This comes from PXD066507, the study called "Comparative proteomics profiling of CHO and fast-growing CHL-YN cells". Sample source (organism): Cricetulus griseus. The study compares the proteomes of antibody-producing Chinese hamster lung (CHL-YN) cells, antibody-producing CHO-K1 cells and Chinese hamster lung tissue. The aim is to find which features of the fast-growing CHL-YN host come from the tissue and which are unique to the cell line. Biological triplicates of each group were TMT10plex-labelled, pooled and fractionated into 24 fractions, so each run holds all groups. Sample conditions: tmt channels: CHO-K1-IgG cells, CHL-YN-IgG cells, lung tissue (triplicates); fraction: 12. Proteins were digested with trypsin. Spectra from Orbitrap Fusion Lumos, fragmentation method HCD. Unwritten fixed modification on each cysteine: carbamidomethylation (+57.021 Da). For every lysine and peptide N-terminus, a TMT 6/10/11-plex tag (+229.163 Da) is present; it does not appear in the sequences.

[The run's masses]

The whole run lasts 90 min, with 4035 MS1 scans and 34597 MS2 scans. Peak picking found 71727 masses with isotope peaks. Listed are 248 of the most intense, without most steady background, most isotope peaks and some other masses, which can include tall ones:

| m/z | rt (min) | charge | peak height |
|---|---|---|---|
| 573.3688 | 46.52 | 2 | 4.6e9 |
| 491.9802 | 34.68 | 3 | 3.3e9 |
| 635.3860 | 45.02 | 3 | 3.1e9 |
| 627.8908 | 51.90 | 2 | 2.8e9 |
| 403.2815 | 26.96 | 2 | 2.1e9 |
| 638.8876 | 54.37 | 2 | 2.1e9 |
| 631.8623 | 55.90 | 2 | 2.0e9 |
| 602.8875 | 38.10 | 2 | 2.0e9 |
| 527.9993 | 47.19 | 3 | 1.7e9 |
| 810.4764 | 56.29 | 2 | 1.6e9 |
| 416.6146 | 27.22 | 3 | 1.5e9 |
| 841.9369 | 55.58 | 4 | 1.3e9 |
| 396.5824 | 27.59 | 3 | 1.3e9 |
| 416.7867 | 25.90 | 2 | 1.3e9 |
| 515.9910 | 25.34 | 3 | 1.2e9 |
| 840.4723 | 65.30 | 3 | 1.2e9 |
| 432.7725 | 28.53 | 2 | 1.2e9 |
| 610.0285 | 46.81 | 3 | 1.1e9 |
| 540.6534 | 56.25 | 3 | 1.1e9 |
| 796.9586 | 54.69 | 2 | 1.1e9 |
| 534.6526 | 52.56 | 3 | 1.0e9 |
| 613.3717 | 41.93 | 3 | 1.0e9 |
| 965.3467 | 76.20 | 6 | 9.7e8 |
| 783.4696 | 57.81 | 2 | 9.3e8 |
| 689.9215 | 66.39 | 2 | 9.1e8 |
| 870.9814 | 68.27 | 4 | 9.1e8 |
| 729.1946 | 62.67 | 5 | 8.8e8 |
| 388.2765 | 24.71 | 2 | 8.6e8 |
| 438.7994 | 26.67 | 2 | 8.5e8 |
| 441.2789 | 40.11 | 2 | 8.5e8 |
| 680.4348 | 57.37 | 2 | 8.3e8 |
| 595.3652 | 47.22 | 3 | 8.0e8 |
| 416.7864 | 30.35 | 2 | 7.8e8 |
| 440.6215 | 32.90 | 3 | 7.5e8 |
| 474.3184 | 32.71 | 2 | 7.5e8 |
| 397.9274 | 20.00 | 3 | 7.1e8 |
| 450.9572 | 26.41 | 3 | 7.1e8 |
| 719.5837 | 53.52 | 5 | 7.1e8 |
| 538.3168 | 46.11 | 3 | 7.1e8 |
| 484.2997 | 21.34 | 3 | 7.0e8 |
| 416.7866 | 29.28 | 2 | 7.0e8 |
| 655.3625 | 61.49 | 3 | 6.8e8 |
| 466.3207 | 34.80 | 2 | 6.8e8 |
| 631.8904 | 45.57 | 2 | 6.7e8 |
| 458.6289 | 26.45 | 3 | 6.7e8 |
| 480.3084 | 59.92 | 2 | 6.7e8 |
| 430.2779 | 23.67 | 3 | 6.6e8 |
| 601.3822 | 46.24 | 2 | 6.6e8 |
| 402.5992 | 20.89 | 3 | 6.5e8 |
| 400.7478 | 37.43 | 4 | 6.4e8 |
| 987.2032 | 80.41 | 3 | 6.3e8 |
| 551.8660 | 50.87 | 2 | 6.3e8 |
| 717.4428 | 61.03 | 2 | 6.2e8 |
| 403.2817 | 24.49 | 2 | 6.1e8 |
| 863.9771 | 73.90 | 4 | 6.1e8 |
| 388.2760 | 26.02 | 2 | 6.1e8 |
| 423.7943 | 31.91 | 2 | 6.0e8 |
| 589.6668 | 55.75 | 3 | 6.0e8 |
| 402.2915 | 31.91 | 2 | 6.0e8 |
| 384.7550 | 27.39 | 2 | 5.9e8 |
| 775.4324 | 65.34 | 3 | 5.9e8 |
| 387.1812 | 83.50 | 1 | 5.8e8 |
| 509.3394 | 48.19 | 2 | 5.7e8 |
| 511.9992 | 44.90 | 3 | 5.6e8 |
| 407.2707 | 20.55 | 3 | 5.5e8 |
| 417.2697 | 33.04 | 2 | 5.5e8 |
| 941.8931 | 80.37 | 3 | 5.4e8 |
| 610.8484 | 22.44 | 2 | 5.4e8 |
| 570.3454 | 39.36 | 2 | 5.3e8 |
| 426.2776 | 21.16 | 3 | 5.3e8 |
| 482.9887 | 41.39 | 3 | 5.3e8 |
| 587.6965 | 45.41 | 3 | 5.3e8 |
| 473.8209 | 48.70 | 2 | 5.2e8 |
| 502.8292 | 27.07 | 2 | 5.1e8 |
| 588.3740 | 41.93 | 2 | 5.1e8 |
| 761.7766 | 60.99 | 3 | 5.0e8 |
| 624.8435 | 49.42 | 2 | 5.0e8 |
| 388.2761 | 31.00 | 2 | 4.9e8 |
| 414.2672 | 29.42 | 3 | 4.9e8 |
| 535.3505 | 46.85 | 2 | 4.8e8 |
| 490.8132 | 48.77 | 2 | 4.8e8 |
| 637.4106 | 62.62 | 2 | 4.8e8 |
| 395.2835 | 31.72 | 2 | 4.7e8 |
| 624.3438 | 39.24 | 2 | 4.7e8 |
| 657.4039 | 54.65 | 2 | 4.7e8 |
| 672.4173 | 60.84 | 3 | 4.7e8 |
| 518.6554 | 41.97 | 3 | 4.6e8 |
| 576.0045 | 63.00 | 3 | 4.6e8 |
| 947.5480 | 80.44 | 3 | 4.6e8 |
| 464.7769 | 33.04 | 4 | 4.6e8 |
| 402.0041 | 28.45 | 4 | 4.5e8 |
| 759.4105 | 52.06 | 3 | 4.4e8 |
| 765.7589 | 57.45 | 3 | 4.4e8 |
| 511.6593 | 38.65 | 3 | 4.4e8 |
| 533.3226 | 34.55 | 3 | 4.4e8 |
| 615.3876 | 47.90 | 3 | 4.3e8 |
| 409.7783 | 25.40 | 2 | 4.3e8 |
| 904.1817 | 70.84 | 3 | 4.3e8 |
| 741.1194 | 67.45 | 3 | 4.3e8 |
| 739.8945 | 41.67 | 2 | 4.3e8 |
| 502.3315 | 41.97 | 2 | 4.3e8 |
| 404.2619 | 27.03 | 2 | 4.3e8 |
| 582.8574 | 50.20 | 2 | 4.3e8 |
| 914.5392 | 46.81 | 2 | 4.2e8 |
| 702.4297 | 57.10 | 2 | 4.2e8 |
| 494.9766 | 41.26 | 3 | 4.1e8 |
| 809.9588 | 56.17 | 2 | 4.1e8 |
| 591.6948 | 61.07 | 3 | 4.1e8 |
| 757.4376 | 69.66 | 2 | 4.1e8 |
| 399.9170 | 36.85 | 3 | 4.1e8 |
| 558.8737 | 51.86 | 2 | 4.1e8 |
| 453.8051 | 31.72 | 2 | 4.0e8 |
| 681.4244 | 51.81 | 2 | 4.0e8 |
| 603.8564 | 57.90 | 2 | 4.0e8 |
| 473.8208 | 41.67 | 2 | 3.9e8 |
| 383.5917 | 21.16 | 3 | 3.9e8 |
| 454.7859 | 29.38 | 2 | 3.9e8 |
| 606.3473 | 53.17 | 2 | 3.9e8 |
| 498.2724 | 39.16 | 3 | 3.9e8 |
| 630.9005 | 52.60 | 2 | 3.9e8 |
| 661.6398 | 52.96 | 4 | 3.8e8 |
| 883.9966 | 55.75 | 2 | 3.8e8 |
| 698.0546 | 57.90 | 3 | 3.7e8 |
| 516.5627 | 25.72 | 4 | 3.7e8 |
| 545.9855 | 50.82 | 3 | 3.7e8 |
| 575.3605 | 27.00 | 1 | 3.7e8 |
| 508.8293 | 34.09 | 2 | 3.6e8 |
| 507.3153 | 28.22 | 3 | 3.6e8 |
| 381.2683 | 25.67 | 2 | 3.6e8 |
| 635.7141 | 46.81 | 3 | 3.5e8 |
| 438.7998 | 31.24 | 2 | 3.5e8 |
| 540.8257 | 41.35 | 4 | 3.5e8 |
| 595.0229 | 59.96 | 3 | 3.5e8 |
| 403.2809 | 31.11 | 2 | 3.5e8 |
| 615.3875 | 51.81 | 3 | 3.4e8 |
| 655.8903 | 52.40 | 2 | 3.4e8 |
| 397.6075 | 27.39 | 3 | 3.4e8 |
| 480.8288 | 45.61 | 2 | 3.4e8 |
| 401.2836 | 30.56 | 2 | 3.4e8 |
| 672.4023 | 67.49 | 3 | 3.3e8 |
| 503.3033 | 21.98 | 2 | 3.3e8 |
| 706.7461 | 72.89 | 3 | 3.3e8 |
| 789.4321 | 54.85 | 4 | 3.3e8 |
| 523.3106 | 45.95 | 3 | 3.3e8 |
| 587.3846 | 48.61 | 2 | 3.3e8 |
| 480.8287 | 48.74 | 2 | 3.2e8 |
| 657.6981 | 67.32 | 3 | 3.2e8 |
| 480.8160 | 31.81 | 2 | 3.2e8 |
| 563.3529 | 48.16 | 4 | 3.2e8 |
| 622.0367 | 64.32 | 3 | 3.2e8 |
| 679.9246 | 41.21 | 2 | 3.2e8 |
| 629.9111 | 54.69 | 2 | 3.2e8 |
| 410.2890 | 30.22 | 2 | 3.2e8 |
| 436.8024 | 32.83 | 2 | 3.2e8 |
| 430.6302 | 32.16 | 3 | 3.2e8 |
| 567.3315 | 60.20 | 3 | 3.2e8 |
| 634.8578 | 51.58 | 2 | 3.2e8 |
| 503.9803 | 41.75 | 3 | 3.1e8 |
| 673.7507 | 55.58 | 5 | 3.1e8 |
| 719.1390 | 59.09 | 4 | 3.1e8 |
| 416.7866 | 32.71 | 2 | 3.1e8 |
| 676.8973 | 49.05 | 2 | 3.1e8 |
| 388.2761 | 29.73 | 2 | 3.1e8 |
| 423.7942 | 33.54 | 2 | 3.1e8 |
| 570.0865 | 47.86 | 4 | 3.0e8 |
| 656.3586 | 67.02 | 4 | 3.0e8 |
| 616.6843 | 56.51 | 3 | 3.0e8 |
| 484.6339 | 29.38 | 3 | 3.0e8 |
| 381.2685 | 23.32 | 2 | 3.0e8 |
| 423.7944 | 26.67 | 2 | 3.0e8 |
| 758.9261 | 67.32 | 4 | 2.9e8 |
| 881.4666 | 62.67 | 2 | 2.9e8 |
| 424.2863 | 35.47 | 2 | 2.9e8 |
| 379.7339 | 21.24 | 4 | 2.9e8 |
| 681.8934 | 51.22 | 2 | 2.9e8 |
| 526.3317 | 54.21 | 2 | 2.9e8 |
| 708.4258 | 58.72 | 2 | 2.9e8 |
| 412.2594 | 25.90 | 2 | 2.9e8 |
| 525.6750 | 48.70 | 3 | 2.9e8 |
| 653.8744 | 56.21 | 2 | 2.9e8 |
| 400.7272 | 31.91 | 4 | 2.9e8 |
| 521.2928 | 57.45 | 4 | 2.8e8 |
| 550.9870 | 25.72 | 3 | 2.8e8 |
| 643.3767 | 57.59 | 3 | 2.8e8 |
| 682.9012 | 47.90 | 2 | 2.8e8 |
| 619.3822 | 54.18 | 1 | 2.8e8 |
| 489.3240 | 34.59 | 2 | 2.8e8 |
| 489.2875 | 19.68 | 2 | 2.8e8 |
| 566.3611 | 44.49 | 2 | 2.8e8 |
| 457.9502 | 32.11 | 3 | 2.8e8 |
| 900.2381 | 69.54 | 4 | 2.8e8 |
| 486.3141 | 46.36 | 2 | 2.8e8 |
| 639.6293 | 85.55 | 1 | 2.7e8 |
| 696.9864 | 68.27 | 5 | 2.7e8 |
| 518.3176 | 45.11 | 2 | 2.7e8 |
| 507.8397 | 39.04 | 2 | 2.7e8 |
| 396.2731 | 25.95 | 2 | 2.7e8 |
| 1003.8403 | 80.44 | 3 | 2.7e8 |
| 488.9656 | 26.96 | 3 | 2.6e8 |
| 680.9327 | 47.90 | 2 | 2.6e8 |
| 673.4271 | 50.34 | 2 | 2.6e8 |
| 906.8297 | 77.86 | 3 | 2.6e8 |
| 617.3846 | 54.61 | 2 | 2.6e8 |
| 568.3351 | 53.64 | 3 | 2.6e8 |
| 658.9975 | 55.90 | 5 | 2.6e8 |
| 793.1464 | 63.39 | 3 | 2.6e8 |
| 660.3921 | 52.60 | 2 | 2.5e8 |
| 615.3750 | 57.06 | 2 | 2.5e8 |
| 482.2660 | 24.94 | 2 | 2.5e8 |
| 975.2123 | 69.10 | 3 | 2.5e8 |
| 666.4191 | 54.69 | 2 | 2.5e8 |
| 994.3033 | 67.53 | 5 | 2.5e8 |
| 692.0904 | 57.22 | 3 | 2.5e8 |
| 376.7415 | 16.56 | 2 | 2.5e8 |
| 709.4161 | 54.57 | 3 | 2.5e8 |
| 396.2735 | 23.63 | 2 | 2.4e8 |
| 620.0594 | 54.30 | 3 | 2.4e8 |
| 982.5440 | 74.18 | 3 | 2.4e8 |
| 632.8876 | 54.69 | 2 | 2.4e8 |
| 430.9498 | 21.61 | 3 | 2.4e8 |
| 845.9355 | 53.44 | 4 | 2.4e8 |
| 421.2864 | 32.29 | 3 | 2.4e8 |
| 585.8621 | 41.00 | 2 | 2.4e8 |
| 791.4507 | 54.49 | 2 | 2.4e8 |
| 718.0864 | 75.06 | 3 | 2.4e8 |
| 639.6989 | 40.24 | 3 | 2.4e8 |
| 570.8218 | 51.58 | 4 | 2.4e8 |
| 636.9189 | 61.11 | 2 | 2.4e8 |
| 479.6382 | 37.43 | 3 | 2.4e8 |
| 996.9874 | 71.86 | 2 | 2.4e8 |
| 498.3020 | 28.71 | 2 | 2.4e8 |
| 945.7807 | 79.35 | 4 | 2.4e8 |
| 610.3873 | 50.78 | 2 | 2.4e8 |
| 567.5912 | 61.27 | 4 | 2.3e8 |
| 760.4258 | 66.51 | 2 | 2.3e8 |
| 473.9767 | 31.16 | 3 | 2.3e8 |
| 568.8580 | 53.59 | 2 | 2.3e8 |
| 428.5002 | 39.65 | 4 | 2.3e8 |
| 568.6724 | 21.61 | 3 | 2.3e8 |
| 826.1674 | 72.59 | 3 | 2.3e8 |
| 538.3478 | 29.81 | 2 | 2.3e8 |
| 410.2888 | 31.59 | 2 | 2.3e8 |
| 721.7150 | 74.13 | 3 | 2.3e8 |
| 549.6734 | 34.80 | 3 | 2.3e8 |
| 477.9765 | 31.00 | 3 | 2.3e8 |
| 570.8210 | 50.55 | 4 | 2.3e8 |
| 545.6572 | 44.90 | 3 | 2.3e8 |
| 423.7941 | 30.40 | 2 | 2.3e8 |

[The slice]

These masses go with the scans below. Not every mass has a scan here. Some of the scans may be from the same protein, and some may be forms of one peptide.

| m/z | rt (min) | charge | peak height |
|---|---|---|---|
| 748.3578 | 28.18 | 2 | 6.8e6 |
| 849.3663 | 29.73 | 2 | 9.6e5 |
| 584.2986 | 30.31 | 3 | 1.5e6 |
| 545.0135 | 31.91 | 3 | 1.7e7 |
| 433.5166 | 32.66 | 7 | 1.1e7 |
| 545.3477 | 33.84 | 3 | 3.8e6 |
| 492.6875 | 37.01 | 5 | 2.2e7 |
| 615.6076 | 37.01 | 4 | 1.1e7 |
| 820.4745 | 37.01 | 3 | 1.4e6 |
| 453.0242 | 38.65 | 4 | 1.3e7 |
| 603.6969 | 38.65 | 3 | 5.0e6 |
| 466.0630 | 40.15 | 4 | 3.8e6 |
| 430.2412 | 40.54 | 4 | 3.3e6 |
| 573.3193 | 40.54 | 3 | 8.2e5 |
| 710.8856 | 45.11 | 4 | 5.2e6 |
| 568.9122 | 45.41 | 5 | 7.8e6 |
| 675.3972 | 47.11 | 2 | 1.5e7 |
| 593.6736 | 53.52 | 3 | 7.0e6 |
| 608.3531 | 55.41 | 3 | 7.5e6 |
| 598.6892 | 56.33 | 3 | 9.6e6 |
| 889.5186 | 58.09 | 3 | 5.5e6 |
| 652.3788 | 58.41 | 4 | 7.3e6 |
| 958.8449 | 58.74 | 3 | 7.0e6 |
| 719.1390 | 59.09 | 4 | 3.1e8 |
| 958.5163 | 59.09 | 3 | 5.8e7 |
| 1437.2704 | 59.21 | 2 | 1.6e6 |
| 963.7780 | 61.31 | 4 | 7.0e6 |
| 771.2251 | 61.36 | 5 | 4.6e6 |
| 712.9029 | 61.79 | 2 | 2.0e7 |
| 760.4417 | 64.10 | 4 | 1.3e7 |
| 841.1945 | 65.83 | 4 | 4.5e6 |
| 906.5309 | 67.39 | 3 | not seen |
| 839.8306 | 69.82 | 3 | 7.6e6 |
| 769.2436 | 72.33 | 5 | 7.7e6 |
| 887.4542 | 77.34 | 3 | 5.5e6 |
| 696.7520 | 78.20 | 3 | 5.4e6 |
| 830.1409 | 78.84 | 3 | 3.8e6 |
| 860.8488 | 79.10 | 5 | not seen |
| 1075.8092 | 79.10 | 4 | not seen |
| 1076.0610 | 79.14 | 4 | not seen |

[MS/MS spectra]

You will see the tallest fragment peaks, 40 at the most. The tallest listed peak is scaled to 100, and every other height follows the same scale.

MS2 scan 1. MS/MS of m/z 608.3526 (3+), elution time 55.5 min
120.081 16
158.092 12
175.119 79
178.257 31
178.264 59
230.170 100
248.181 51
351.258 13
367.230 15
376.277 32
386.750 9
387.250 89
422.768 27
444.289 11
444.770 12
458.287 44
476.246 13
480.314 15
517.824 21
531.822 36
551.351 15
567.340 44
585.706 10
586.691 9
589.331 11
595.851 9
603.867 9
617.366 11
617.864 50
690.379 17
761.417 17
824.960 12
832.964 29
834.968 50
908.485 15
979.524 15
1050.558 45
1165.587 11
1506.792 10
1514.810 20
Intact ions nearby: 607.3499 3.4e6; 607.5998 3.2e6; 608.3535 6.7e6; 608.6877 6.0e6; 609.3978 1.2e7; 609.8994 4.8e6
Best candidate: AKDAAFATLVSDR 99%
Assignments: tag ion (230.170), b3++ (387.250), y1+ (175.119), b8++ (617.864), y10+ (1050.558), b7++ (567.340), b5++ (458.287), b6++ (531.822), b4++ (422.768), y7+ (761.417), y6+ (690.379), imm. F (120.081), y9+ (979.524), y8+ (908.485), y4+ (476.246), y1-NH3+ (158.092), y11+ (1165.587), y5+ (589.331)

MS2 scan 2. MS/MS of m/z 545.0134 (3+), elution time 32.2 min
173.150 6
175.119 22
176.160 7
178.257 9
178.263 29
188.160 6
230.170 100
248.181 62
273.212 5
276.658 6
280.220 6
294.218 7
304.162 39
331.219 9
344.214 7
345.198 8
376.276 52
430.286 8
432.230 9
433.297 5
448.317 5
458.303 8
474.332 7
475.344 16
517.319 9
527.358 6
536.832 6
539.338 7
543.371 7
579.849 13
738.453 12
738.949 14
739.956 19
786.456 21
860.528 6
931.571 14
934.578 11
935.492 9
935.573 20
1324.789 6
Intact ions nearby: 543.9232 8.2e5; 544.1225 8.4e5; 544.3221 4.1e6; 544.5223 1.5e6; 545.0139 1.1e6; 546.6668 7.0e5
Best candidate: KVTQQDVK 98%
Assignments: tag ion (230.170), y1+ (376.276), y2+ (475.344), b6++ (579.849), b4++ (458.303), precursor-NH3+++ (539.338), b1++ (294.218)

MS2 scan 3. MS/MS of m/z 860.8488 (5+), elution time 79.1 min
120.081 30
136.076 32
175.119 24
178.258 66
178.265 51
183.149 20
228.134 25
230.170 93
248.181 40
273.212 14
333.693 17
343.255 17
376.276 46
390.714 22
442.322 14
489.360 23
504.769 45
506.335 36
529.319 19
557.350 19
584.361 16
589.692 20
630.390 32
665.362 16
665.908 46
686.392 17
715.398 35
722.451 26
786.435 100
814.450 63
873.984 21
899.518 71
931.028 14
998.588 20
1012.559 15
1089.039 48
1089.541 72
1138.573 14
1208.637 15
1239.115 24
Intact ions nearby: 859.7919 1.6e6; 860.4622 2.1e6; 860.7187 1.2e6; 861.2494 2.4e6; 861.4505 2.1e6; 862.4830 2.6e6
Best candidate: VEWAALVQAADTLNLAEVPKEPTEGYEHDETFLR 60%
Assignments: b5+ (786.435), tag ion (230.170), y16++ isotope (1089.541), b6+ (899.518), y16++ (1089.039), b4+ (715.398), imm. Y (136.076), imm. F (120.081), y1+ (175.119), b7+ (998.588), y5+ (665.362), int. PKE (584.361), y17++ (1138.573)

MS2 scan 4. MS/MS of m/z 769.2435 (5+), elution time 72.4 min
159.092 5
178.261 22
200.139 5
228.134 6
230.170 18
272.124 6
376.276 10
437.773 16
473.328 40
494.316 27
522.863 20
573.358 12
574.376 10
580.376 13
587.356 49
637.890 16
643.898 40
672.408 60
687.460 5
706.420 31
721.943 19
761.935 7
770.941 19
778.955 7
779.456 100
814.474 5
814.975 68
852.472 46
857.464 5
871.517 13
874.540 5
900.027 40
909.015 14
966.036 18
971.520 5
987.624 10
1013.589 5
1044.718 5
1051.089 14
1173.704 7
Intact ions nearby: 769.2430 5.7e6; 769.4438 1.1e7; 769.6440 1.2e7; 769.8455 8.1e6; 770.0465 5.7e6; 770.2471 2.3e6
Best candidate: KGTELWLGVDALGLNIYEHDDKLTPK 99%
Assignments: b10++ (779.456), b11++ (814.975), b8++ (672.408), b6++ (587.356), y10++ (852.472), b7++ (643.898), y2+ (473.328), b13++ (900.027), y8++ (706.420), b5++ (494.316), y5++ (522.863), y9++ (770.941), b9++ (721.943), tag ion (230.170), y12++ (966.036), y7++ (637.890), b4++ (437.773), y11++ (909.015), y14++ (1051.089), y6++ (580.376), b12++ (871.517), b5+ (987.624), y3+ (574.376), y1+ (376.276), y9-H2O++ (761.935), b6+ (1173.704), int. GVD (272.124), int. LN (228.134), imm. W (159.092), y5+ (1044.718), b15++ (1013.589), b4+ (874.540), y4+ (687.460), int. LN-CO (200.139)

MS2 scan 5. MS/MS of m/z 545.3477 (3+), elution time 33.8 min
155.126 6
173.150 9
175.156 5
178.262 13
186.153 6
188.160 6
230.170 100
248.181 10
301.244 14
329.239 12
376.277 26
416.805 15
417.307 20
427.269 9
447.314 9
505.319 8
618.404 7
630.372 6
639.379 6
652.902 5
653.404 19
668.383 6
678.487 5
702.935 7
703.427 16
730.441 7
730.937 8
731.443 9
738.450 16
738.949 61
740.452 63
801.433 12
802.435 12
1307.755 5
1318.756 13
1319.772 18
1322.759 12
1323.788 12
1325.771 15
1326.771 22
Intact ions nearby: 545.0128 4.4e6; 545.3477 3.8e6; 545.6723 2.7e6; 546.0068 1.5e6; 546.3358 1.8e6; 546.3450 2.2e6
Best candidate: VTQQDVKK picked at isotope +1 40%
Assignments: tag ion (230.170), y1+ (376.277), y3++ isotope (417.307), y7++ isotope (653.404), y3++ (416.805), a1+ (301.244), b1+ (329.239), b5+ isotope (802.435), b5+ (801.433), y7++ (652.902)

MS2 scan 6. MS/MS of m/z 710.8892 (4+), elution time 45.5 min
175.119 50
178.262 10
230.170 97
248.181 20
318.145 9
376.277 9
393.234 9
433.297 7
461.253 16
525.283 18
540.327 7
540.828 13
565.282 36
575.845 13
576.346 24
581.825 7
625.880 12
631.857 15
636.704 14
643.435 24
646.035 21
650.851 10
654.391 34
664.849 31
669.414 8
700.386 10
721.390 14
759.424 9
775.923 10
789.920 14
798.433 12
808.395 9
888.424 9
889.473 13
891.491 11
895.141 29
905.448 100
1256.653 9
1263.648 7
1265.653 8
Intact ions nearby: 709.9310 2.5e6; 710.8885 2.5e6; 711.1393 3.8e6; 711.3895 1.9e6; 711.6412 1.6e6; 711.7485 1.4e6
Best candidate: YGDYNKEIHKPGYLANDR 90%
Assignments: y8+ (905.448), tag ion (230.170), y1+ (175.119), b3+ (565.282), b7++ (664.849), b10+++ (646.035), y9++ (631.857), b9++ (789.920), b8++ (721.390), b17+++ (889.473), y10++ (700.386), y7+ (808.395), y8-NH3+ (888.424), b1+ (393.234), y15+++ (759.424), int. PGY (318.145)

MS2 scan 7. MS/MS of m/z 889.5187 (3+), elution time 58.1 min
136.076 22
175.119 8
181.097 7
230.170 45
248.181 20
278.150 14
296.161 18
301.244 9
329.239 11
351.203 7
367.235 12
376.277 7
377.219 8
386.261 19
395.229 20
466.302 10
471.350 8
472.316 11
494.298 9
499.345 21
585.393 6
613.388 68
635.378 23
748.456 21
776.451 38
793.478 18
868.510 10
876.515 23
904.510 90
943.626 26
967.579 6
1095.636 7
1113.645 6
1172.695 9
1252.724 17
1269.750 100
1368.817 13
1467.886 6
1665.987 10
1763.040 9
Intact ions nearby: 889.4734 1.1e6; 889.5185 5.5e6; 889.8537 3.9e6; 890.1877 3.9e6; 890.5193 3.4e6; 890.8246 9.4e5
Best candidate: VGINYQPPTVVPGGDLAKVQR 99%
Assignments: y10+ (1269.750), b6+ (904.510), b4+ (613.388), tag ion (230.170), b5+ (776.451), y6+ (943.626), a6+ (876.515), y10++ (635.378), imm. Y (136.076), a5+ (748.456), b3+ (499.345), int. PPTV (395.229), b2+ (386.261), int. PPT (296.161), y10-NH3+ (1252.724), int. PPT-H2O (278.150), y11+ (1368.817), b1+ (329.239), y6++ (472.316), y14+ (1665.987), y15+ (1763.040), int. PPTVV (494.298), y9+ (1172.695), a1+ (301.244), a3+ (471.350), y1+ (175.119), y12+ (1467.886), a4+ (585.393)

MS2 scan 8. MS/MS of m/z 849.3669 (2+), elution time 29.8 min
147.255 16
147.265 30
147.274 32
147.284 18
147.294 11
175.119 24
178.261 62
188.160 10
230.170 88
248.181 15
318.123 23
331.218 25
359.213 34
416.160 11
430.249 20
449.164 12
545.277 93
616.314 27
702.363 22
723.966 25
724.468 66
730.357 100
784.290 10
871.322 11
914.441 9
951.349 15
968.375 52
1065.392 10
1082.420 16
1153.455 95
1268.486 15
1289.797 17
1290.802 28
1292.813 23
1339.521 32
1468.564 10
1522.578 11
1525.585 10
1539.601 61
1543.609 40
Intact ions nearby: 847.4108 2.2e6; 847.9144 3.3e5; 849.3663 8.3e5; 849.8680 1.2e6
Best candidate: EADANPSCASMCR 99%
Assignments: b5+ (730.357), y10+ (1153.455), b3+ (545.277), tag ion (230.170), y8+ (968.375), b1+ (359.213), y12+ (1339.521), b4+ (616.314), a1+ (331.218), y1+ (175.119), y2-NH3+ (318.123), a5+ (702.363), b2+ (430.249), y9+ (1082.420), y11+ (1268.486), y8-NH3+ (951.349), y3-NH3+ (449.164), y7+ (871.322), int. PSCA (416.160), y9-NH3+ (1065.392), y6+ (784.290), b7+ (914.441)

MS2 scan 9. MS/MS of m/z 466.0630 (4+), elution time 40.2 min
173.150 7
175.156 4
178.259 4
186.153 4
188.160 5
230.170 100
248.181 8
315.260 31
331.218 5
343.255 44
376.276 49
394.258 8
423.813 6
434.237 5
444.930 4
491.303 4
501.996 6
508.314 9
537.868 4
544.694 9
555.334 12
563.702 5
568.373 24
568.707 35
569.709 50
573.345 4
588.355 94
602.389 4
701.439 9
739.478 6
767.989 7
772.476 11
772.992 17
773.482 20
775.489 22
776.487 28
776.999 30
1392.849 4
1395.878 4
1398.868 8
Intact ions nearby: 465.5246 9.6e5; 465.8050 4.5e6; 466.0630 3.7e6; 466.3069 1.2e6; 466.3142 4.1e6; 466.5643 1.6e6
Best candidate: AKEVELKK 90%
Assignments: tag ion (230.170), y1+ (376.276), b5++ (508.314), b3++ (394.258), y3++ (423.813), y5++ (537.868), y6++ (602.389)

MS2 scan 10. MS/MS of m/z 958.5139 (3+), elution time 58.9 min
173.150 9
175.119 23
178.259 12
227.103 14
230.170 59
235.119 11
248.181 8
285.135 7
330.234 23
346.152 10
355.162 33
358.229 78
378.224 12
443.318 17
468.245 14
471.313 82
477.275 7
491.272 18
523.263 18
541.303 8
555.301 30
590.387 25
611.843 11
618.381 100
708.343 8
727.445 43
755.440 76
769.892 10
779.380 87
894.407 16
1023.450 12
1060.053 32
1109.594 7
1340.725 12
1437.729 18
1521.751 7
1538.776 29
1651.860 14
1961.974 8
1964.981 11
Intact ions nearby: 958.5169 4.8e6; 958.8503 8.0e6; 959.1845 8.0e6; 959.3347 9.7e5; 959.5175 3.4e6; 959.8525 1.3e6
Best candidate: QLFHPEQLITGKEDAANNYAR 99%
Assignments: b3+ (618.381), y7+ (779.380), b2+ (471.313), b1+ (358.229), b4+ (755.440), tag ion (230.170), a4+ (727.445), int. PEQ (355.162), y17++ (1060.053), b7++ (555.301), y12+ (1538.776), a3+ (590.387), a1+ (330.234), y1+ (175.119), b6++ (491.272), y11+ (1437.729), y4+ (523.263), a2+ (443.318), y8+ (894.407), int. PEQL (468.245), y13+ (1651.860), int. PE (227.103), b4++ (378.224), y9+ (1023.450), int. HP (235.119), b8++ (611.843), y12++ (769.892), y6+ (708.343), y12-NH3+ (1521.751), int. FH (285.135), b7+ (1109.594)

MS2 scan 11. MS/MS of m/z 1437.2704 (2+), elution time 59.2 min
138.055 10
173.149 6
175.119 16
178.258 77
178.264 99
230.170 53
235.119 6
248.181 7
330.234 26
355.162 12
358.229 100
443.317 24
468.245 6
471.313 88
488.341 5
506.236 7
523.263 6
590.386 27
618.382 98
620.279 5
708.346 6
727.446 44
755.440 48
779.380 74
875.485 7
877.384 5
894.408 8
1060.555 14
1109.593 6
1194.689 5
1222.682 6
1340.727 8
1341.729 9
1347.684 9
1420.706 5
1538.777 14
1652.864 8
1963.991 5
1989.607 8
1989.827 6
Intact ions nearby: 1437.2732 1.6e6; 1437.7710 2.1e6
Same neutral mass as scan 10, in a different charge state and at about the same time. Shared peaks include scan 10's b4+, b7+, y1+, y4+, y6+, y7+, y8+ and y12+.
Best candidate: QLFHPEQLITGKEDAANNYAR 99%
Assignments: b1+ (358.229), b3+ (618.382), b2+ (471.313), y7+ (779.380), tag ion (230.170), b4+ (755.440), a4+ (727.446), a3+ (590.386), a1+ (330.234), a2+ (443.317), y1+ (175.119), y12+ (1538.777), int. PEQ (355.162), y8+ (894.408), y4-NH3+ (506.236), b7+ (1109.593), int. PEQL (468.245), y6+ (708.346), int. HP (235.119), b8+ (1222.682), y4+ (523.263), y8-NH3+ (877.384), a8+ (1194.689), y11-NH3+ (1420.706), y5-NH3+ (620.279)

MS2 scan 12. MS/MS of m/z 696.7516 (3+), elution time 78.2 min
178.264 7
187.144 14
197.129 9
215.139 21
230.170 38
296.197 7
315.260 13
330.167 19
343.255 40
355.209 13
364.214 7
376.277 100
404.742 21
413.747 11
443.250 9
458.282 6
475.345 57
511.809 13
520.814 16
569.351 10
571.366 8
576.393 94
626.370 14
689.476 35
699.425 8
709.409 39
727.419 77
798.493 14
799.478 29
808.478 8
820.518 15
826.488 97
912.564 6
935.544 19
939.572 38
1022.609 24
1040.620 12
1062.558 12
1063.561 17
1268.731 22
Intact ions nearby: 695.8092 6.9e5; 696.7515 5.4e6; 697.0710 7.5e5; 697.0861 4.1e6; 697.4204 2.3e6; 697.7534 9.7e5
Best candidate: IPEGTVLTLDMLTVK 99%
Assignments: y1+ (376.277), b6+ (826.488), y3+ (576.393), b5+ (727.419), y2+ (475.345), b1+ (343.255), b5-H2O+ (709.409), tag ion (230.170), b7+ (939.572), y4+ (689.476), b8-H2O+ (1022.609), b10+ (1268.731), int. LT (215.139), int. TLD (330.167), y6+ (935.544), y5+ (820.518), int. LT-CO (187.144), b4+ (626.370), a6+ (798.493), a1+ (315.260), b8+ (1040.620), b3+ (569.351), int. LT-H2O (197.129), int. LTLD (443.250), b6-H2O+ (808.478), a5+ (699.425)

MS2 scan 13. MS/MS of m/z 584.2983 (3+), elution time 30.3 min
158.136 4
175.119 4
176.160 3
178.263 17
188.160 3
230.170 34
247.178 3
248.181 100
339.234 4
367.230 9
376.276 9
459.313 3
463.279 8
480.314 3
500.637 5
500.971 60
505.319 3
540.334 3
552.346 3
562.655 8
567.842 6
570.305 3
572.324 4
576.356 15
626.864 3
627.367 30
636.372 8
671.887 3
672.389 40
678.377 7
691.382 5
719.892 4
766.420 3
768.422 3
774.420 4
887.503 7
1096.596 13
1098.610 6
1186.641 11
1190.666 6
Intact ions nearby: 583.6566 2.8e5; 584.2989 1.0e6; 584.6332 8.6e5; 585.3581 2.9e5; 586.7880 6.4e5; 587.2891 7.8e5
Best candidate: none found

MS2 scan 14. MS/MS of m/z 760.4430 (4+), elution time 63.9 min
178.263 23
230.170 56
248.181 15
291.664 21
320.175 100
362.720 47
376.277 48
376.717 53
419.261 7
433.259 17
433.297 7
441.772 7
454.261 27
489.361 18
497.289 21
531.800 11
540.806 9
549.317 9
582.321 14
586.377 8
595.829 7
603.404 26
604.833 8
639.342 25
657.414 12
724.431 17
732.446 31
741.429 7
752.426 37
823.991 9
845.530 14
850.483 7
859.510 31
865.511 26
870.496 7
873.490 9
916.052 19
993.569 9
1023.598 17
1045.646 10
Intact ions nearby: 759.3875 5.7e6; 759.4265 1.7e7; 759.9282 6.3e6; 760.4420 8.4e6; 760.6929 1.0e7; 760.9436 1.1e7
Best candidate: SHQGLLQSQLAEKDSLIENLK 99%
Assignments: b4++ (320.175), tag ion (230.170), b5++ (376.717), y1+ (376.277), b5+ (752.426), y4+ (732.446), y11++ (859.510), b2+ (454.261), b6+ (865.511), y3+ (603.404), b4+ (639.342), b3++ (291.664), b7++ (497.289), y12++ (916.052), y2+ (489.361), a5+ (724.431), y14++ (1023.598), b6++ (433.259), b3+ (582.321), y5+ (845.530), b8-H2O++ (531.800), y7+ (1045.646), b7+ (993.569), y10++ (823.991), b8++ (540.806), b9++ (604.833), y3-NH3+ (586.377), b9-H2O++ (595.829)

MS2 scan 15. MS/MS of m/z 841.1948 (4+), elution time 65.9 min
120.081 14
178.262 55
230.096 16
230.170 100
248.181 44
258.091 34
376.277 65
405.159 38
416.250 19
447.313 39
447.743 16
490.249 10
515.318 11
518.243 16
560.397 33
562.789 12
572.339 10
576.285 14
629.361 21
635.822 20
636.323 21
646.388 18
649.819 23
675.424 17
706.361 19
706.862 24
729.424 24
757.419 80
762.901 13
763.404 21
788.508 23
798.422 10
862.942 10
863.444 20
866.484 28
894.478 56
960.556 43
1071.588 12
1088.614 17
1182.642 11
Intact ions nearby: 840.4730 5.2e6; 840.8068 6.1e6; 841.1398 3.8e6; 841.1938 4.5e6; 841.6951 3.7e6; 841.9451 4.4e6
Best candidate: WVGGQHPCFIIAEIGQNHQGDLDIAK 99%
Assignments: tag ion (230.170), b5+ (757.419), y1+ (376.277), b6+ (894.478), y7+ (960.556), y2+ (447.313), int. PCF (405.159), int. PC (258.091), y3+ (560.397), a6+ (866.484), a5+ (729.424), b10++ isotope (706.862), y5+ (788.508), b9++ (649.819), b11++ isotope (763.404), b4+ (629.361), b13++ isotope (863.444), b1+ (416.250), b10++ (706.361), y8+ (1088.614), y4+ (675.424), int. PC-CO (230.096), int. PCFI (518.243), b6++ (447.743), b8++ (576.285), imm. F (120.081), b11++ (762.901), y8-NH3+ (1071.588), b2+ (515.318), b12++ (798.422), b13++ (862.942), b3+ (572.339)

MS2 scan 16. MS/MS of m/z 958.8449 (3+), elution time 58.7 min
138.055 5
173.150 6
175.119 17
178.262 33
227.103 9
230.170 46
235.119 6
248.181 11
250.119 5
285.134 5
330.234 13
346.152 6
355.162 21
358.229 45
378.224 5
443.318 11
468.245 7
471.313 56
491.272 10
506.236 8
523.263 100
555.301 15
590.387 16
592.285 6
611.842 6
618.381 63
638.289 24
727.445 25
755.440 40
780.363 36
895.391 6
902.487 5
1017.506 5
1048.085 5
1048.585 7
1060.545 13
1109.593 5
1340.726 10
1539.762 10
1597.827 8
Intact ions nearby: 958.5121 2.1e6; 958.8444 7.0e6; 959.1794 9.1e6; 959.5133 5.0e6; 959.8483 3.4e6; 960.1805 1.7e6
Relative to scan 11, the neutral mass is about 0.99 Da heavier. Recurring here: scan 11's b1+, b2+, b3+, b4+, b7+, y1+ and y4+. Shifted by that mass: that scan's y7+ to 780.363, y8+ to 895.391, y12+ to 1539.762.
Best candidate: QLFHPEQLITGKEDAAN[+0.9840]NYAR 99%
Assignments: y4+ (523.263), b3+ (618.381), b2+ (471.313), tag ion (230.170), b1+ (358.229), b4+ (755.440), y7+ (780.363), a4+ (727.445), y5+ (638.289), int. PEQ (355.162), y1+ (175.119), a3+ (590.387), b7++ (555.301), a1+ (330.234), y17++ (1060.545), a2+ (443.318), b6++ (491.272), y12+ (1539.762), int. PE (227.103), y4-NH3+ (506.236), b14++ isotope (1048.585), int. PEQL (468.245), int. HP (235.119), b8++ (611.842), y8+ (895.391), b7+ (1109.593), b4++ (378.224), int. FH (285.134), b14++ (1048.085)

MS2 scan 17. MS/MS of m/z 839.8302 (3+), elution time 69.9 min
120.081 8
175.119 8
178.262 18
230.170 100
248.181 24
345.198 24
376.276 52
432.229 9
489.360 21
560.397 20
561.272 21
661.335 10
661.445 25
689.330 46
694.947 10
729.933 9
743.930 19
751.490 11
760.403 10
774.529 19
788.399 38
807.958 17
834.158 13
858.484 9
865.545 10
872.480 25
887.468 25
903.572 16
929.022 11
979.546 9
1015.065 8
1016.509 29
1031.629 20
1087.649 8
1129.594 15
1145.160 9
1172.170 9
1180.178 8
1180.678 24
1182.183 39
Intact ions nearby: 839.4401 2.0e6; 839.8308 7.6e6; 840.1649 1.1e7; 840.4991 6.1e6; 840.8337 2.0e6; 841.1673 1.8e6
Best candidate: DSEQVVELKQELTALK 99%
Assignments: tag ion (230.170), y1+ (376.276), b4+ (689.330), b5+ (788.399), b7+ (1016.509), b11++ (872.480), b6+ (887.468), y4+ (661.445), b1+ (345.198), b3+ (561.272), y2+ (489.360), y3+ (560.397), y7+ (1031.629), y5+ (774.529), b9++ (743.930), b10++ (807.958), y6+ (903.572), b8+ (1129.594), precursor-NH3+++ (834.158), y9++ (751.490), b12++ (929.022), a4+ (661.335), y8++ (694.947), a5+ (760.403), y11++ (865.545), b2+ (432.229), b13++ (979.546), b14++ (1015.065)

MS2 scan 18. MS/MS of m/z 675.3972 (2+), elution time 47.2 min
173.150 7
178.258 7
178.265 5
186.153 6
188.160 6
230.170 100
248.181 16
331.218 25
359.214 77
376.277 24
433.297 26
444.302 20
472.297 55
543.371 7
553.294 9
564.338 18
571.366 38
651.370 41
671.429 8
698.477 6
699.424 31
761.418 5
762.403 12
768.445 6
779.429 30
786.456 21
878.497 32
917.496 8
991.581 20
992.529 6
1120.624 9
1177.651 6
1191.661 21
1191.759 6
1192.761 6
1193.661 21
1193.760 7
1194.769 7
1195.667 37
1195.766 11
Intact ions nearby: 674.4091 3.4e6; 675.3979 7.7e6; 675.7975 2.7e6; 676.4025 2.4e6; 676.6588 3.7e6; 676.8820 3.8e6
Best candidate: EIVQSMGK 99%
Assignments: tag ion (230.170), b1+ (359.214), b2+ (472.297), y4+ (651.370), b3+ (571.366), y6+ (878.497), b4+ (699.424), y5+ (779.429), y2+ (433.297), a1+ (331.218), y1+ (376.277), b5+ (786.456), y7+ (991.581), a2+ (444.302), y3+ (564.338), y5-NH3+ (762.403), b6+ (917.496), a4+ (671.429), a3+ (543.371), b5-H2O+ (768.445), y5-H2O+ (761.418)

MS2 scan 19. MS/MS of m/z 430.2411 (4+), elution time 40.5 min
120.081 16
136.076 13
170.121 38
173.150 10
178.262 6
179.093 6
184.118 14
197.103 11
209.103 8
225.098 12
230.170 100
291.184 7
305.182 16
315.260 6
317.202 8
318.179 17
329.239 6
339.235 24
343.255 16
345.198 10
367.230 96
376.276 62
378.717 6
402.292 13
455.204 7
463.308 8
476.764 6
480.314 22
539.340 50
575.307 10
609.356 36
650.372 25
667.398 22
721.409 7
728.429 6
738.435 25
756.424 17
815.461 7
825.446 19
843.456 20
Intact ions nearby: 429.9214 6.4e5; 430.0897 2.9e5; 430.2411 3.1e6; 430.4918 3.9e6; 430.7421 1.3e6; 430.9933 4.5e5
Best candidate: HLEFSHAQYK 99%
Assignments: tag ion (230.170), b1+ (367.230), y1+ (376.276), y2+ (539.340), b3+ (609.356), y4+ (738.435), y3-NH3+ (650.372), a1+ (339.235), b2+ (480.314), y3+ (667.398), b5+ (843.456), b5-H2O+ (825.446), b4+ (756.424), b3++ (305.182), imm. F (120.081), b1++ (184.118), imm. Y (136.076), int. SH (225.098), int. SH-CO (197.103), int. HA (209.103), y4-NH3+ (721.409), a5+ (815.461), a4+ (728.429), b4++ (378.717)

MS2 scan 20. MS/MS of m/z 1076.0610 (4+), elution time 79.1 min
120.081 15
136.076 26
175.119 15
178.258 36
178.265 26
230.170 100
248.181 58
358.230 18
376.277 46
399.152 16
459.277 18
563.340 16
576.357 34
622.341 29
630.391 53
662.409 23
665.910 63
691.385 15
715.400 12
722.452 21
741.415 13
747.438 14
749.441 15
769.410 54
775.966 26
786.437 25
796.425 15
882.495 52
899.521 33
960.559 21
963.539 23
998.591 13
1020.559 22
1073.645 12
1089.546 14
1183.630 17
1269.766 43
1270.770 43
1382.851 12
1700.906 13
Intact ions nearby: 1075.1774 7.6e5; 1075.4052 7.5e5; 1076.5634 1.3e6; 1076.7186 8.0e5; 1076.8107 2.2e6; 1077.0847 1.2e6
Best candidate: VEWAALVQAADTLNLAEVPKEPTEGYEHDETFLR picked at isotope +1 60%
Assignments: tag ion (230.170), b6+ (899.521), imm. Y (136.076), b5+ (786.437), y1+ (175.119), imm. F (120.081), b7+ (998.591), b4+ (715.400)

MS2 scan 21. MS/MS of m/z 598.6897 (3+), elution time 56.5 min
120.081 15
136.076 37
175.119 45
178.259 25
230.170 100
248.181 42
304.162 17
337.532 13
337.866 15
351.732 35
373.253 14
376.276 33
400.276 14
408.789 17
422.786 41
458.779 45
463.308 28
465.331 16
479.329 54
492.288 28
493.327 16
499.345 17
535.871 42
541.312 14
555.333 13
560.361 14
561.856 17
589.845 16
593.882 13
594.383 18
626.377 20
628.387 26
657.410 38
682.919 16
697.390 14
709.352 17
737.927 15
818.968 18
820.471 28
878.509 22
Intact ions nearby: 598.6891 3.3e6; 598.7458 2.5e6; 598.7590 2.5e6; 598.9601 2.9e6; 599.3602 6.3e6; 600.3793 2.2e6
Best candidate: KDVDVYSQILR 99%
Assignments: tag ion (230.170), y1+ (175.119), b4++ (458.779), imm. Y (136.076), b2++ (351.732), y7+ (878.509), b6++ (589.845), b8++ (697.390)

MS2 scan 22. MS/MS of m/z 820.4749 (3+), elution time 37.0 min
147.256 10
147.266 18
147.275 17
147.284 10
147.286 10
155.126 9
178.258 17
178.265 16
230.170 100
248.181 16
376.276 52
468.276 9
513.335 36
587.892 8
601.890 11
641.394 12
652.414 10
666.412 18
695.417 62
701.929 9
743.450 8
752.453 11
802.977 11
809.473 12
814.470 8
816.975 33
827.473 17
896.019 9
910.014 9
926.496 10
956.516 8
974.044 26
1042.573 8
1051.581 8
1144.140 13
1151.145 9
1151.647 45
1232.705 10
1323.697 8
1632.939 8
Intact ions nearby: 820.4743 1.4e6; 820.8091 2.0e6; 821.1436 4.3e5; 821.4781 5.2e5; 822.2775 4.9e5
Best candidate: KKEEEATEWQHK 99%
Assignments: tag ion (230.170), y1+ (376.276), y2+ (513.335), b8++ (816.975), b10++ (974.044), b5++ (666.412), y4+ (827.473), y3+ (641.394), b4++ (601.890), b7++ (752.453), b6++ (701.929), b9++ (910.014), b11++ (1042.573), b8+ (1632.939), precursor-H2O+++ (814.470), b7-H2O++ (743.450), y5+ (956.516)

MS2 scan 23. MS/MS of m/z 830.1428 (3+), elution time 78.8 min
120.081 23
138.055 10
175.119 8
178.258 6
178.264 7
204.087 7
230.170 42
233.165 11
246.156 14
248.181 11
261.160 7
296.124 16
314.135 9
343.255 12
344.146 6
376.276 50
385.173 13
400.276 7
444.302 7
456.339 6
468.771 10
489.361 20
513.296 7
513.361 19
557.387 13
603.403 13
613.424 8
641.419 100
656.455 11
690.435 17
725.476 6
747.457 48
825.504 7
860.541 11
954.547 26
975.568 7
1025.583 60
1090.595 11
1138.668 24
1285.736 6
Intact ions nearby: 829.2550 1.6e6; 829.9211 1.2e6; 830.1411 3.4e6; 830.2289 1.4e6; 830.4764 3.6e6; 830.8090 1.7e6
Best candidate: LGLQPSEAIFLDDLGSNLK 99%
Assignments: b4+ (641.419), b8+ (1025.583), y1+ (376.276), y5+ (747.457), tag ion (230.170), b7+ (954.547), b9+ (1138.668), imm. F (120.081), y2+ (489.361), b3+ (513.361), y4+ (690.435), int. PSE-H2O (296.124), y3+ (603.403), int. PSEA (385.173), b1+ (343.255), y8+ (1090.595), int. IF-CO (233.165), y6+ (860.541), int. PSE (314.135), a4+ (613.424), y7+ (975.568), b2+ (400.276), int. IF (261.160), b6+ (825.504), int. LDD (344.146), b10+ (1285.736)

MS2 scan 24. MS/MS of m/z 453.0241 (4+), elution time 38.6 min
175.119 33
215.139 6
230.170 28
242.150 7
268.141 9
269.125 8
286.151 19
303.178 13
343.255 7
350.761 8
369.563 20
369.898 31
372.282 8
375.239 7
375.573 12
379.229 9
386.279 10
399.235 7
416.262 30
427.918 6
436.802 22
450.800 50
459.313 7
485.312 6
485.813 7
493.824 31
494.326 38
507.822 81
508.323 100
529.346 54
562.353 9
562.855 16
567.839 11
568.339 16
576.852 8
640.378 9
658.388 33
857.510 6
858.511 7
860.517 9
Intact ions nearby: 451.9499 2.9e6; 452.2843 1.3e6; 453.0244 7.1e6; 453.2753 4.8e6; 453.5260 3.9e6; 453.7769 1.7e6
Best candidate: LKAENHELLQR 99%
Assignments: b5++ isotope (508.323), b5++ (507.822), y4+ (529.346), b4++ (450.800), y5+ (658.388), y1+ (175.119), y3+ (416.262), tag ion (230.170), y2-NH3+ (286.151), y2+ (303.178), b6-NH3++ (567.839), b3++ (386.279), y5-H2O+ (640.378), b2++ (350.761), y3-NH3+ (399.235), b1+ (343.255), int. LQ (242.150)

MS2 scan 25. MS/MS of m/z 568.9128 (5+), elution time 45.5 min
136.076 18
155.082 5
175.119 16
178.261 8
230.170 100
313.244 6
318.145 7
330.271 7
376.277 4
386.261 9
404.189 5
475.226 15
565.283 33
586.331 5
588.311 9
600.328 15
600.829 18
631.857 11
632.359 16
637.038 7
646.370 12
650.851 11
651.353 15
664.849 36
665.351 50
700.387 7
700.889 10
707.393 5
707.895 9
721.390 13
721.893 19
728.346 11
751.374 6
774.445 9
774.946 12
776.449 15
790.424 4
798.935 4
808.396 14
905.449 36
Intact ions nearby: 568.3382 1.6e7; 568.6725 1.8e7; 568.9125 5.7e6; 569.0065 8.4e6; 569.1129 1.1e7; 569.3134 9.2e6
Same neutral mass as scan 6, in a different charge state and at about the same time. Recurring here: scan 6's b3+, b7++, b8++, y1+, y7+, y8+, y9++ and y10++.
Best candidate: YGDYNKEIHKPGYLANDR 99%
Assignments: tag ion (230.170), b7++ isotope (665.351), y8+ (905.449), b7++ (664.849), b3+ (565.283), b8++ isotope (721.893), b6++ isotope (600.829), imm. Y (136.076), y9++ isotope (632.359), y1+ (175.119), b6++ (600.328), y4+ (475.226), y7+ (808.396), b8++ (721.390), y9++ (631.857), b4+ (728.346), y10++ isotope (700.889), y5+ (588.311), int. PGY (318.145), y10++ (700.387), y6+ (751.374), y3+ (404.189)

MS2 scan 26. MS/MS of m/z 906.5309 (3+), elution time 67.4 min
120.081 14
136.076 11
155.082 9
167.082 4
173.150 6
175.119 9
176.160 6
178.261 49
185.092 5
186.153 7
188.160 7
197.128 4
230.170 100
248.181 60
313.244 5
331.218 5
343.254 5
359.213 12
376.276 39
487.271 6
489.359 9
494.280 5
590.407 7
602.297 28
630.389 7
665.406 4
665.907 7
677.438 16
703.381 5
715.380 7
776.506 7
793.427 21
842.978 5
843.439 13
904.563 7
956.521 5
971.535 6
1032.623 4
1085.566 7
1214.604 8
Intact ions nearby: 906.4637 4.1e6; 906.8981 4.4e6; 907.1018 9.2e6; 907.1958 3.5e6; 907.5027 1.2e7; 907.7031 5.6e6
Best candidate: EQDLQLEELKQQVSTLK picked at isotope +1 99%
Assignments: tag ion (230.170), y1+ (376.276), b3+ (602.297), y4+ (677.438), b5+ (843.439), b1+ (359.213), y2+ (489.359), b8+ (1214.604), y5+ (776.506), b7+ (1085.566), y6+ (904.563), b4+ (715.380), y3+ (590.407), b2+ (487.271), b6+ (956.521), a1+ (331.218), b10++ (842.978), y7+ (1032.623)

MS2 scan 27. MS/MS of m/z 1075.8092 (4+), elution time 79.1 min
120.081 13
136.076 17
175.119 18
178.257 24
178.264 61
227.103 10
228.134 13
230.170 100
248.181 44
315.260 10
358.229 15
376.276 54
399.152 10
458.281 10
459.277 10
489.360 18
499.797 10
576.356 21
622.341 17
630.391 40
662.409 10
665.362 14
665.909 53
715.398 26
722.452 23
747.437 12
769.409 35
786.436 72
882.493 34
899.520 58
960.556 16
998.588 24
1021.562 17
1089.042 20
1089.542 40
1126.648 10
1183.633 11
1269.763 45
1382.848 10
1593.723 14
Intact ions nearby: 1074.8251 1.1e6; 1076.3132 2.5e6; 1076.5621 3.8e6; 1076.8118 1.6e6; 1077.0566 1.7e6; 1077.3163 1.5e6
Best candidate: VEWAALVQAADTLNLAEVPKEPTEGYEHDETFLR 90%
Assignments: tag ion (230.170), b5+ (786.436), b6+ (899.520), y16++ isotope (1089.542), b4+ (715.398), b7+ (998.588), y16++ (1089.042), y1+ (175.119), imm. Y (136.076), y5+ (665.362), y13+ (1593.723), imm. F (120.081), b8+ (1126.648), b2+ (458.281)

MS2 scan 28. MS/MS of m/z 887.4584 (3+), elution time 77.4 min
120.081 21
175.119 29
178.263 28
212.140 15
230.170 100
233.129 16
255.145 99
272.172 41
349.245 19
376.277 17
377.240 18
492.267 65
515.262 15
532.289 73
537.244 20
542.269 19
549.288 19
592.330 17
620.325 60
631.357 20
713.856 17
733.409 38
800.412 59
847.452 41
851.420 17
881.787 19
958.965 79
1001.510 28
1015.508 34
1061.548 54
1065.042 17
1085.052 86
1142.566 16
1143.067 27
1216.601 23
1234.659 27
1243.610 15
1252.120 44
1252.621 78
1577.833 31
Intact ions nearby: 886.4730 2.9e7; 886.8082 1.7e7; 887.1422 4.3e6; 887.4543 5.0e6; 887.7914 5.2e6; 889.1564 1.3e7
Best candidate: FDGALNVDLTEFQTNLVPYPR plus a sodium ion in place of a proton (+21.982 Da), site not determined 90%
Assignments: tag ion (230.170), y2-NH3+ (255.145), y19++ (1085.052), y4+ (532.289), b2+ (492.267), b4+ (620.325), b6+ (847.452), y2+ (272.172), b5+ (733.409), y13+ (1577.833), y1+ (175.119), y10+ (1234.659), y20++ isotope (1143.067), imm. F (120.081), y5+ (631.357), a1+ (349.245), b3+ (549.288), precursor-NH3+++ (881.787), b1+ (377.240), a4+ (592.330), y20++ (1142.566), y4-NH3+ (515.262)

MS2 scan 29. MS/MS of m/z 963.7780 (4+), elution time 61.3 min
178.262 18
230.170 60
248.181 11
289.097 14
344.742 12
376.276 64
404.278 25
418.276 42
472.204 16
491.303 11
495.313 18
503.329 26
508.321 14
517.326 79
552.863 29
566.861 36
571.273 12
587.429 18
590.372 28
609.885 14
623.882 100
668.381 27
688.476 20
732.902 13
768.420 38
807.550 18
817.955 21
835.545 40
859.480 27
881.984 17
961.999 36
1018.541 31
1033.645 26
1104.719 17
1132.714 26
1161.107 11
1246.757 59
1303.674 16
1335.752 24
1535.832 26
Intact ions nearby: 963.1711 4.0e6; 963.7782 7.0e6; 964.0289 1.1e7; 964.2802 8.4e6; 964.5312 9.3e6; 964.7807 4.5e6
Best candidate: KTFPTVNPSTGEVICQVAEGSKEDVDK 99%
Assignments: b7++ (623.882), b5++ (517.326), y1+ (376.276), tag ion (230.170), b7+ (1246.757), b3++ (418.276), b3+ (835.545), y10++ (768.420), b6++ (566.861), y13++ (961.999), y14++ (1018.541), y3+ (590.372), y8++ (668.381), b12++ (859.480), b5+ (1033.645), b6+ (1132.714), y10+ (1535.832), y8+ (1335.752), y11++ (817.955), b2+ (688.476), a3+ (807.550), b1+ (587.429), y12++ (881.984), a6+ (1104.719), y20++ (1303.674), int. PSTGE (472.204), b5-H2O++ (508.321), int. CQ (289.097), y9++ (732.902), b2++ (344.742), int. PSTGEV (571.273), y2+ (491.303), y17++ (1161.107)

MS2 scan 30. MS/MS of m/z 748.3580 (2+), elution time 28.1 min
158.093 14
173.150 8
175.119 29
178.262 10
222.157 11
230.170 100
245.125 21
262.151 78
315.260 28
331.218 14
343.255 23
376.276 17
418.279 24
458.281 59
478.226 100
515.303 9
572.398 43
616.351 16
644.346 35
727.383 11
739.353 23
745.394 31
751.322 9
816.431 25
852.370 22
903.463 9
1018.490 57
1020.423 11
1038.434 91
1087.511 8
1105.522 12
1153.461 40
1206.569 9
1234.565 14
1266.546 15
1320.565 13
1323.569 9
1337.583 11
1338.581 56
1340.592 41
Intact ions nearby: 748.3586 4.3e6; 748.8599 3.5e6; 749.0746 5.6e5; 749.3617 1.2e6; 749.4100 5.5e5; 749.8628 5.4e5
Best candidate: IDGETASDSESR 99%
Assignments: y4+ (478.226), tag ion (230.170), y10+ (1038.434), y2+ (262.151), b2+ (458.281), b8+ (1018.490), y11+ (1153.461), b4+ (644.346), b5+ (745.394), y1+ (175.119), a1+ (315.260), b6+ (816.431), precursor-H2O++ (739.353), b1+ (343.255), y8+ (852.370), y2-NH3+ (245.125), a4+ (616.351), y1-NH3+ (158.093), b10+ (1234.565), b9+ (1105.522), y10-H2O+ (1020.423), b5-H2O+ (727.383), y7+ (751.322), b3+ (515.303), b7+ (903.463), a10+ (1206.569), b9-H2O+ (1087.511)

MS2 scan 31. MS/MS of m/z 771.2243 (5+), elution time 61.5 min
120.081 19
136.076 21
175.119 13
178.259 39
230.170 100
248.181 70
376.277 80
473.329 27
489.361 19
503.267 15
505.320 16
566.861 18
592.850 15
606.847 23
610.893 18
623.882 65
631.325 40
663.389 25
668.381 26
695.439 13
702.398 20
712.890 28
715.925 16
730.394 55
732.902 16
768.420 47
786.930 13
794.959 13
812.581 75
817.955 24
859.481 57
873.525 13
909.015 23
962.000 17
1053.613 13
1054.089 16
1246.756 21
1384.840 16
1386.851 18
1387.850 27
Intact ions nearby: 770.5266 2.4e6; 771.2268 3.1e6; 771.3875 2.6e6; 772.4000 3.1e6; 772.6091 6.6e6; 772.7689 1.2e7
The same neutral mass as scan 29, at another charge and at about the same time. The peaks in common include scan 29's b7++, b12++, y1+, y8++, y9++, y10++, y11++ and y13++.
Best candidate: KTFPTVNPSTGEVICQVAEGSKEDVDK 90%
Assignments: tag ion (230.170), y1+ (376.277), b7++ (623.882), b12++ (859.481), y10++ (768.420), y8++ (668.381), y11++ (817.955), b13++ (909.015), b7+ (1246.756), imm. F (120.081), b6++ (566.861), y13++ (962.000), y9++ (732.902), b9++ (715.925), b11++ (794.959)

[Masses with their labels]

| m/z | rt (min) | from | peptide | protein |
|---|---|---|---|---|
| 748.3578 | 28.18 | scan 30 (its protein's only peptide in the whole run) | IDGETASDSESR | Cds2 (rests on one peptide) |
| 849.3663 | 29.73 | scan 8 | EADANPSCASMCR | Nup85 |
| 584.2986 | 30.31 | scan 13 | unassigned | - |
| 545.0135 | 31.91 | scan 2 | KVTQQDVK | Radixin (A0A061I5M2) |
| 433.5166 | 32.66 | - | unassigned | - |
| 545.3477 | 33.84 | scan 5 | VTQQDVKK picked at isotope +1 (only a guess) | Radixin (A0A061I5M2), if the peptide is right |
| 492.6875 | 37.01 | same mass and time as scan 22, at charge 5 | KKEEEATEWQHK | Radixin (A0A061I5M2) |
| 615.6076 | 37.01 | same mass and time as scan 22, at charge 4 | KKEEEATEWQHK | Radixin (A0A061I5M2) |
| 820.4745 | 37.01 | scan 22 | KKEEEATEWQHK | Radixin (A0A061I5M2) |
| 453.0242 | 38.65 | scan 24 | LKAENHELLQR | Uso1 |
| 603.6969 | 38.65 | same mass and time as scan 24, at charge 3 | LKAENHELLQR | Uso1 |
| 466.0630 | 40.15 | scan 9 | AKEVELKK | Lrrfip1 |
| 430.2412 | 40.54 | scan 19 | HLEFSHAQYK | Nans |
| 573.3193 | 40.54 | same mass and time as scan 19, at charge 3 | HLEFSHAQYK | Nans |
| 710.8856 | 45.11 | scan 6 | YGDYNKEIHKPGYLANDR | Radixin (A0A061I5M2) |
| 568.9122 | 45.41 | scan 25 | YGDYNKEIHKPGYLANDR | Radixin (A0A061I5M2) |
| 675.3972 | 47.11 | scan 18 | EIVQSMGK | Lrrfip1 |
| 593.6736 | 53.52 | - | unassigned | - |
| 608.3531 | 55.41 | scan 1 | AKDAAFATLVSDR | Nup85 |
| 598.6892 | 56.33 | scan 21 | KDVDVYSQILR | Nup85 |
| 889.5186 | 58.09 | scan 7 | VGINYQPPTVVPGGDLAKVQR | TUBA1A (or a close relative) |
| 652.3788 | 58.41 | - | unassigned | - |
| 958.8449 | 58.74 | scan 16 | QLFHPEQLITGKEDAAN[+0.9840]NYAR | TUBA1A (or a close relative) |
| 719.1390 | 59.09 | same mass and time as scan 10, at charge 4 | QLFHPEQLITGKEDAANNYAR | TUBA1A (or a close relative) |
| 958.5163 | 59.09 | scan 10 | QLFHPEQLITGKEDAANNYAR | TUBA1A (or a close relative) |
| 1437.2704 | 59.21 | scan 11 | QLFHPEQLITGKEDAANNYAR | TUBA1A (or a close relative) |
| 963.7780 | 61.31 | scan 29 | KTFPTVNPSTGEVICQVAEGSKEDVDK | aldehyde dehydrogenase (NAD(+)) (A0A061IA65) |
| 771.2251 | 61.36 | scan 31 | KTFPTVNPSTGEVICQVAEGSKEDVDK | aldehyde dehydrogenase (NAD(+)) (A0A061IA65) |
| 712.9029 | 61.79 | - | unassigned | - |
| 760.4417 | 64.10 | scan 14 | SHQGLLQSQLAEKDSLIENLK | Uso1 |
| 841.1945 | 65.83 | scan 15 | WVGGQHPCFIIAEIGQNHQGDLDIAK | Nans |
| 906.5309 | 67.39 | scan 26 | EQDLQLEELKQQVSTLK picked at isotope +1 | Uso1 |
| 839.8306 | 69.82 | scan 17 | DSEQVVELKQELTALK | Uso1 |
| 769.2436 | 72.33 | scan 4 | KGTELWLGVDALGLNIYEHDDKLTPK | Radixin (A0A061I5M2) |
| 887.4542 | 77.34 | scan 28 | FDGALNVDLTEFQTNLVPYPR, carrying a sodium ion in place of a proton (+21.982 Da) at an undetermined site | TUBA1A (or a close relative) |
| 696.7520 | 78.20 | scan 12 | IPEGTVLTLDMLTVK | Nans |
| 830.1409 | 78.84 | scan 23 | LGLQPSEAIFLDDLGSNLK | aldehyde dehydrogenase (NAD(+)) (A0A061IA65) |
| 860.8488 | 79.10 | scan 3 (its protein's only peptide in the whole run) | VEWAALVQAADTLNLAEVPKEPTEGYEHDETFLR (uncertain) | Trmt112, if the peptide is right (rests on one peptide) |
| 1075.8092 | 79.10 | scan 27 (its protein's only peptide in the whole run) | VEWAALVQAADTLNLAEVPKEPTEGYEHDETFLR | Trmt112 (rests on one peptide) |
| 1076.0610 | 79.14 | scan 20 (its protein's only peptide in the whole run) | VEWAALVQAADTLNLAEVPKEPTEGYEHDETFLR picked at isotope +1 (uncertain) | Trmt112, if the peptide is right (rests on one peptide) |

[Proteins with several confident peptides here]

- Scans 1, 8 and 21: 3 peptides of Nuclear pore complex protein Nup85 (Nup85, A0A9J7GBW9). These scans cover residues 60-70, 220-232 and 494-506 of its 657 residues.
- Scans 2, 4, 6, 22 and 25: 4 peptides of Radixin (H671_4g11399, A0A061I5M2). These scans cover residues 123-130, 193-210, 271-296 and 496-507 of its 642 residues. Scan 5 may belong here too.
- Scans 7, 10, 11, 16 and 28: 3 peptides of Tubulin alpha-1A chain (TUBA1A, P68362). These scans cover residues 85-105, 244-264 and 353-373 of its 451 residues. Each could also come from a close relative.
- Scans 9 and 18: 2 peptides of Leucine-rich repeat flightless-interacting protein 1 isoform X16 (Lrrfip1, A0A9J7K4B1). These scans cover residues 328-343 of its 844 residues.
- Scans 12, 15 and 19: 3 peptides of N-acetylneuraminate-9-phosphate synthase (Nans, A0A8C2N8U5). These scans cover residues 12-37, 87-96 and 301-315 of its 359 residues.
- Scans 14, 17, 24 and 26: 4 peptides of General vesicular transport factor p115 (Uso1, A0A9J7F096). These scans cover residues 668-684, 751-771, 790-805 and 818-828 of its 966 residues.
- Scans 23, 29 and 31: 2 peptides of aldehyde dehydrogenase (NAD(+)) (H671_4g11405, A0A061IA65). These scans cover residues 201-219 and 1001-1027 of its 2661 residues.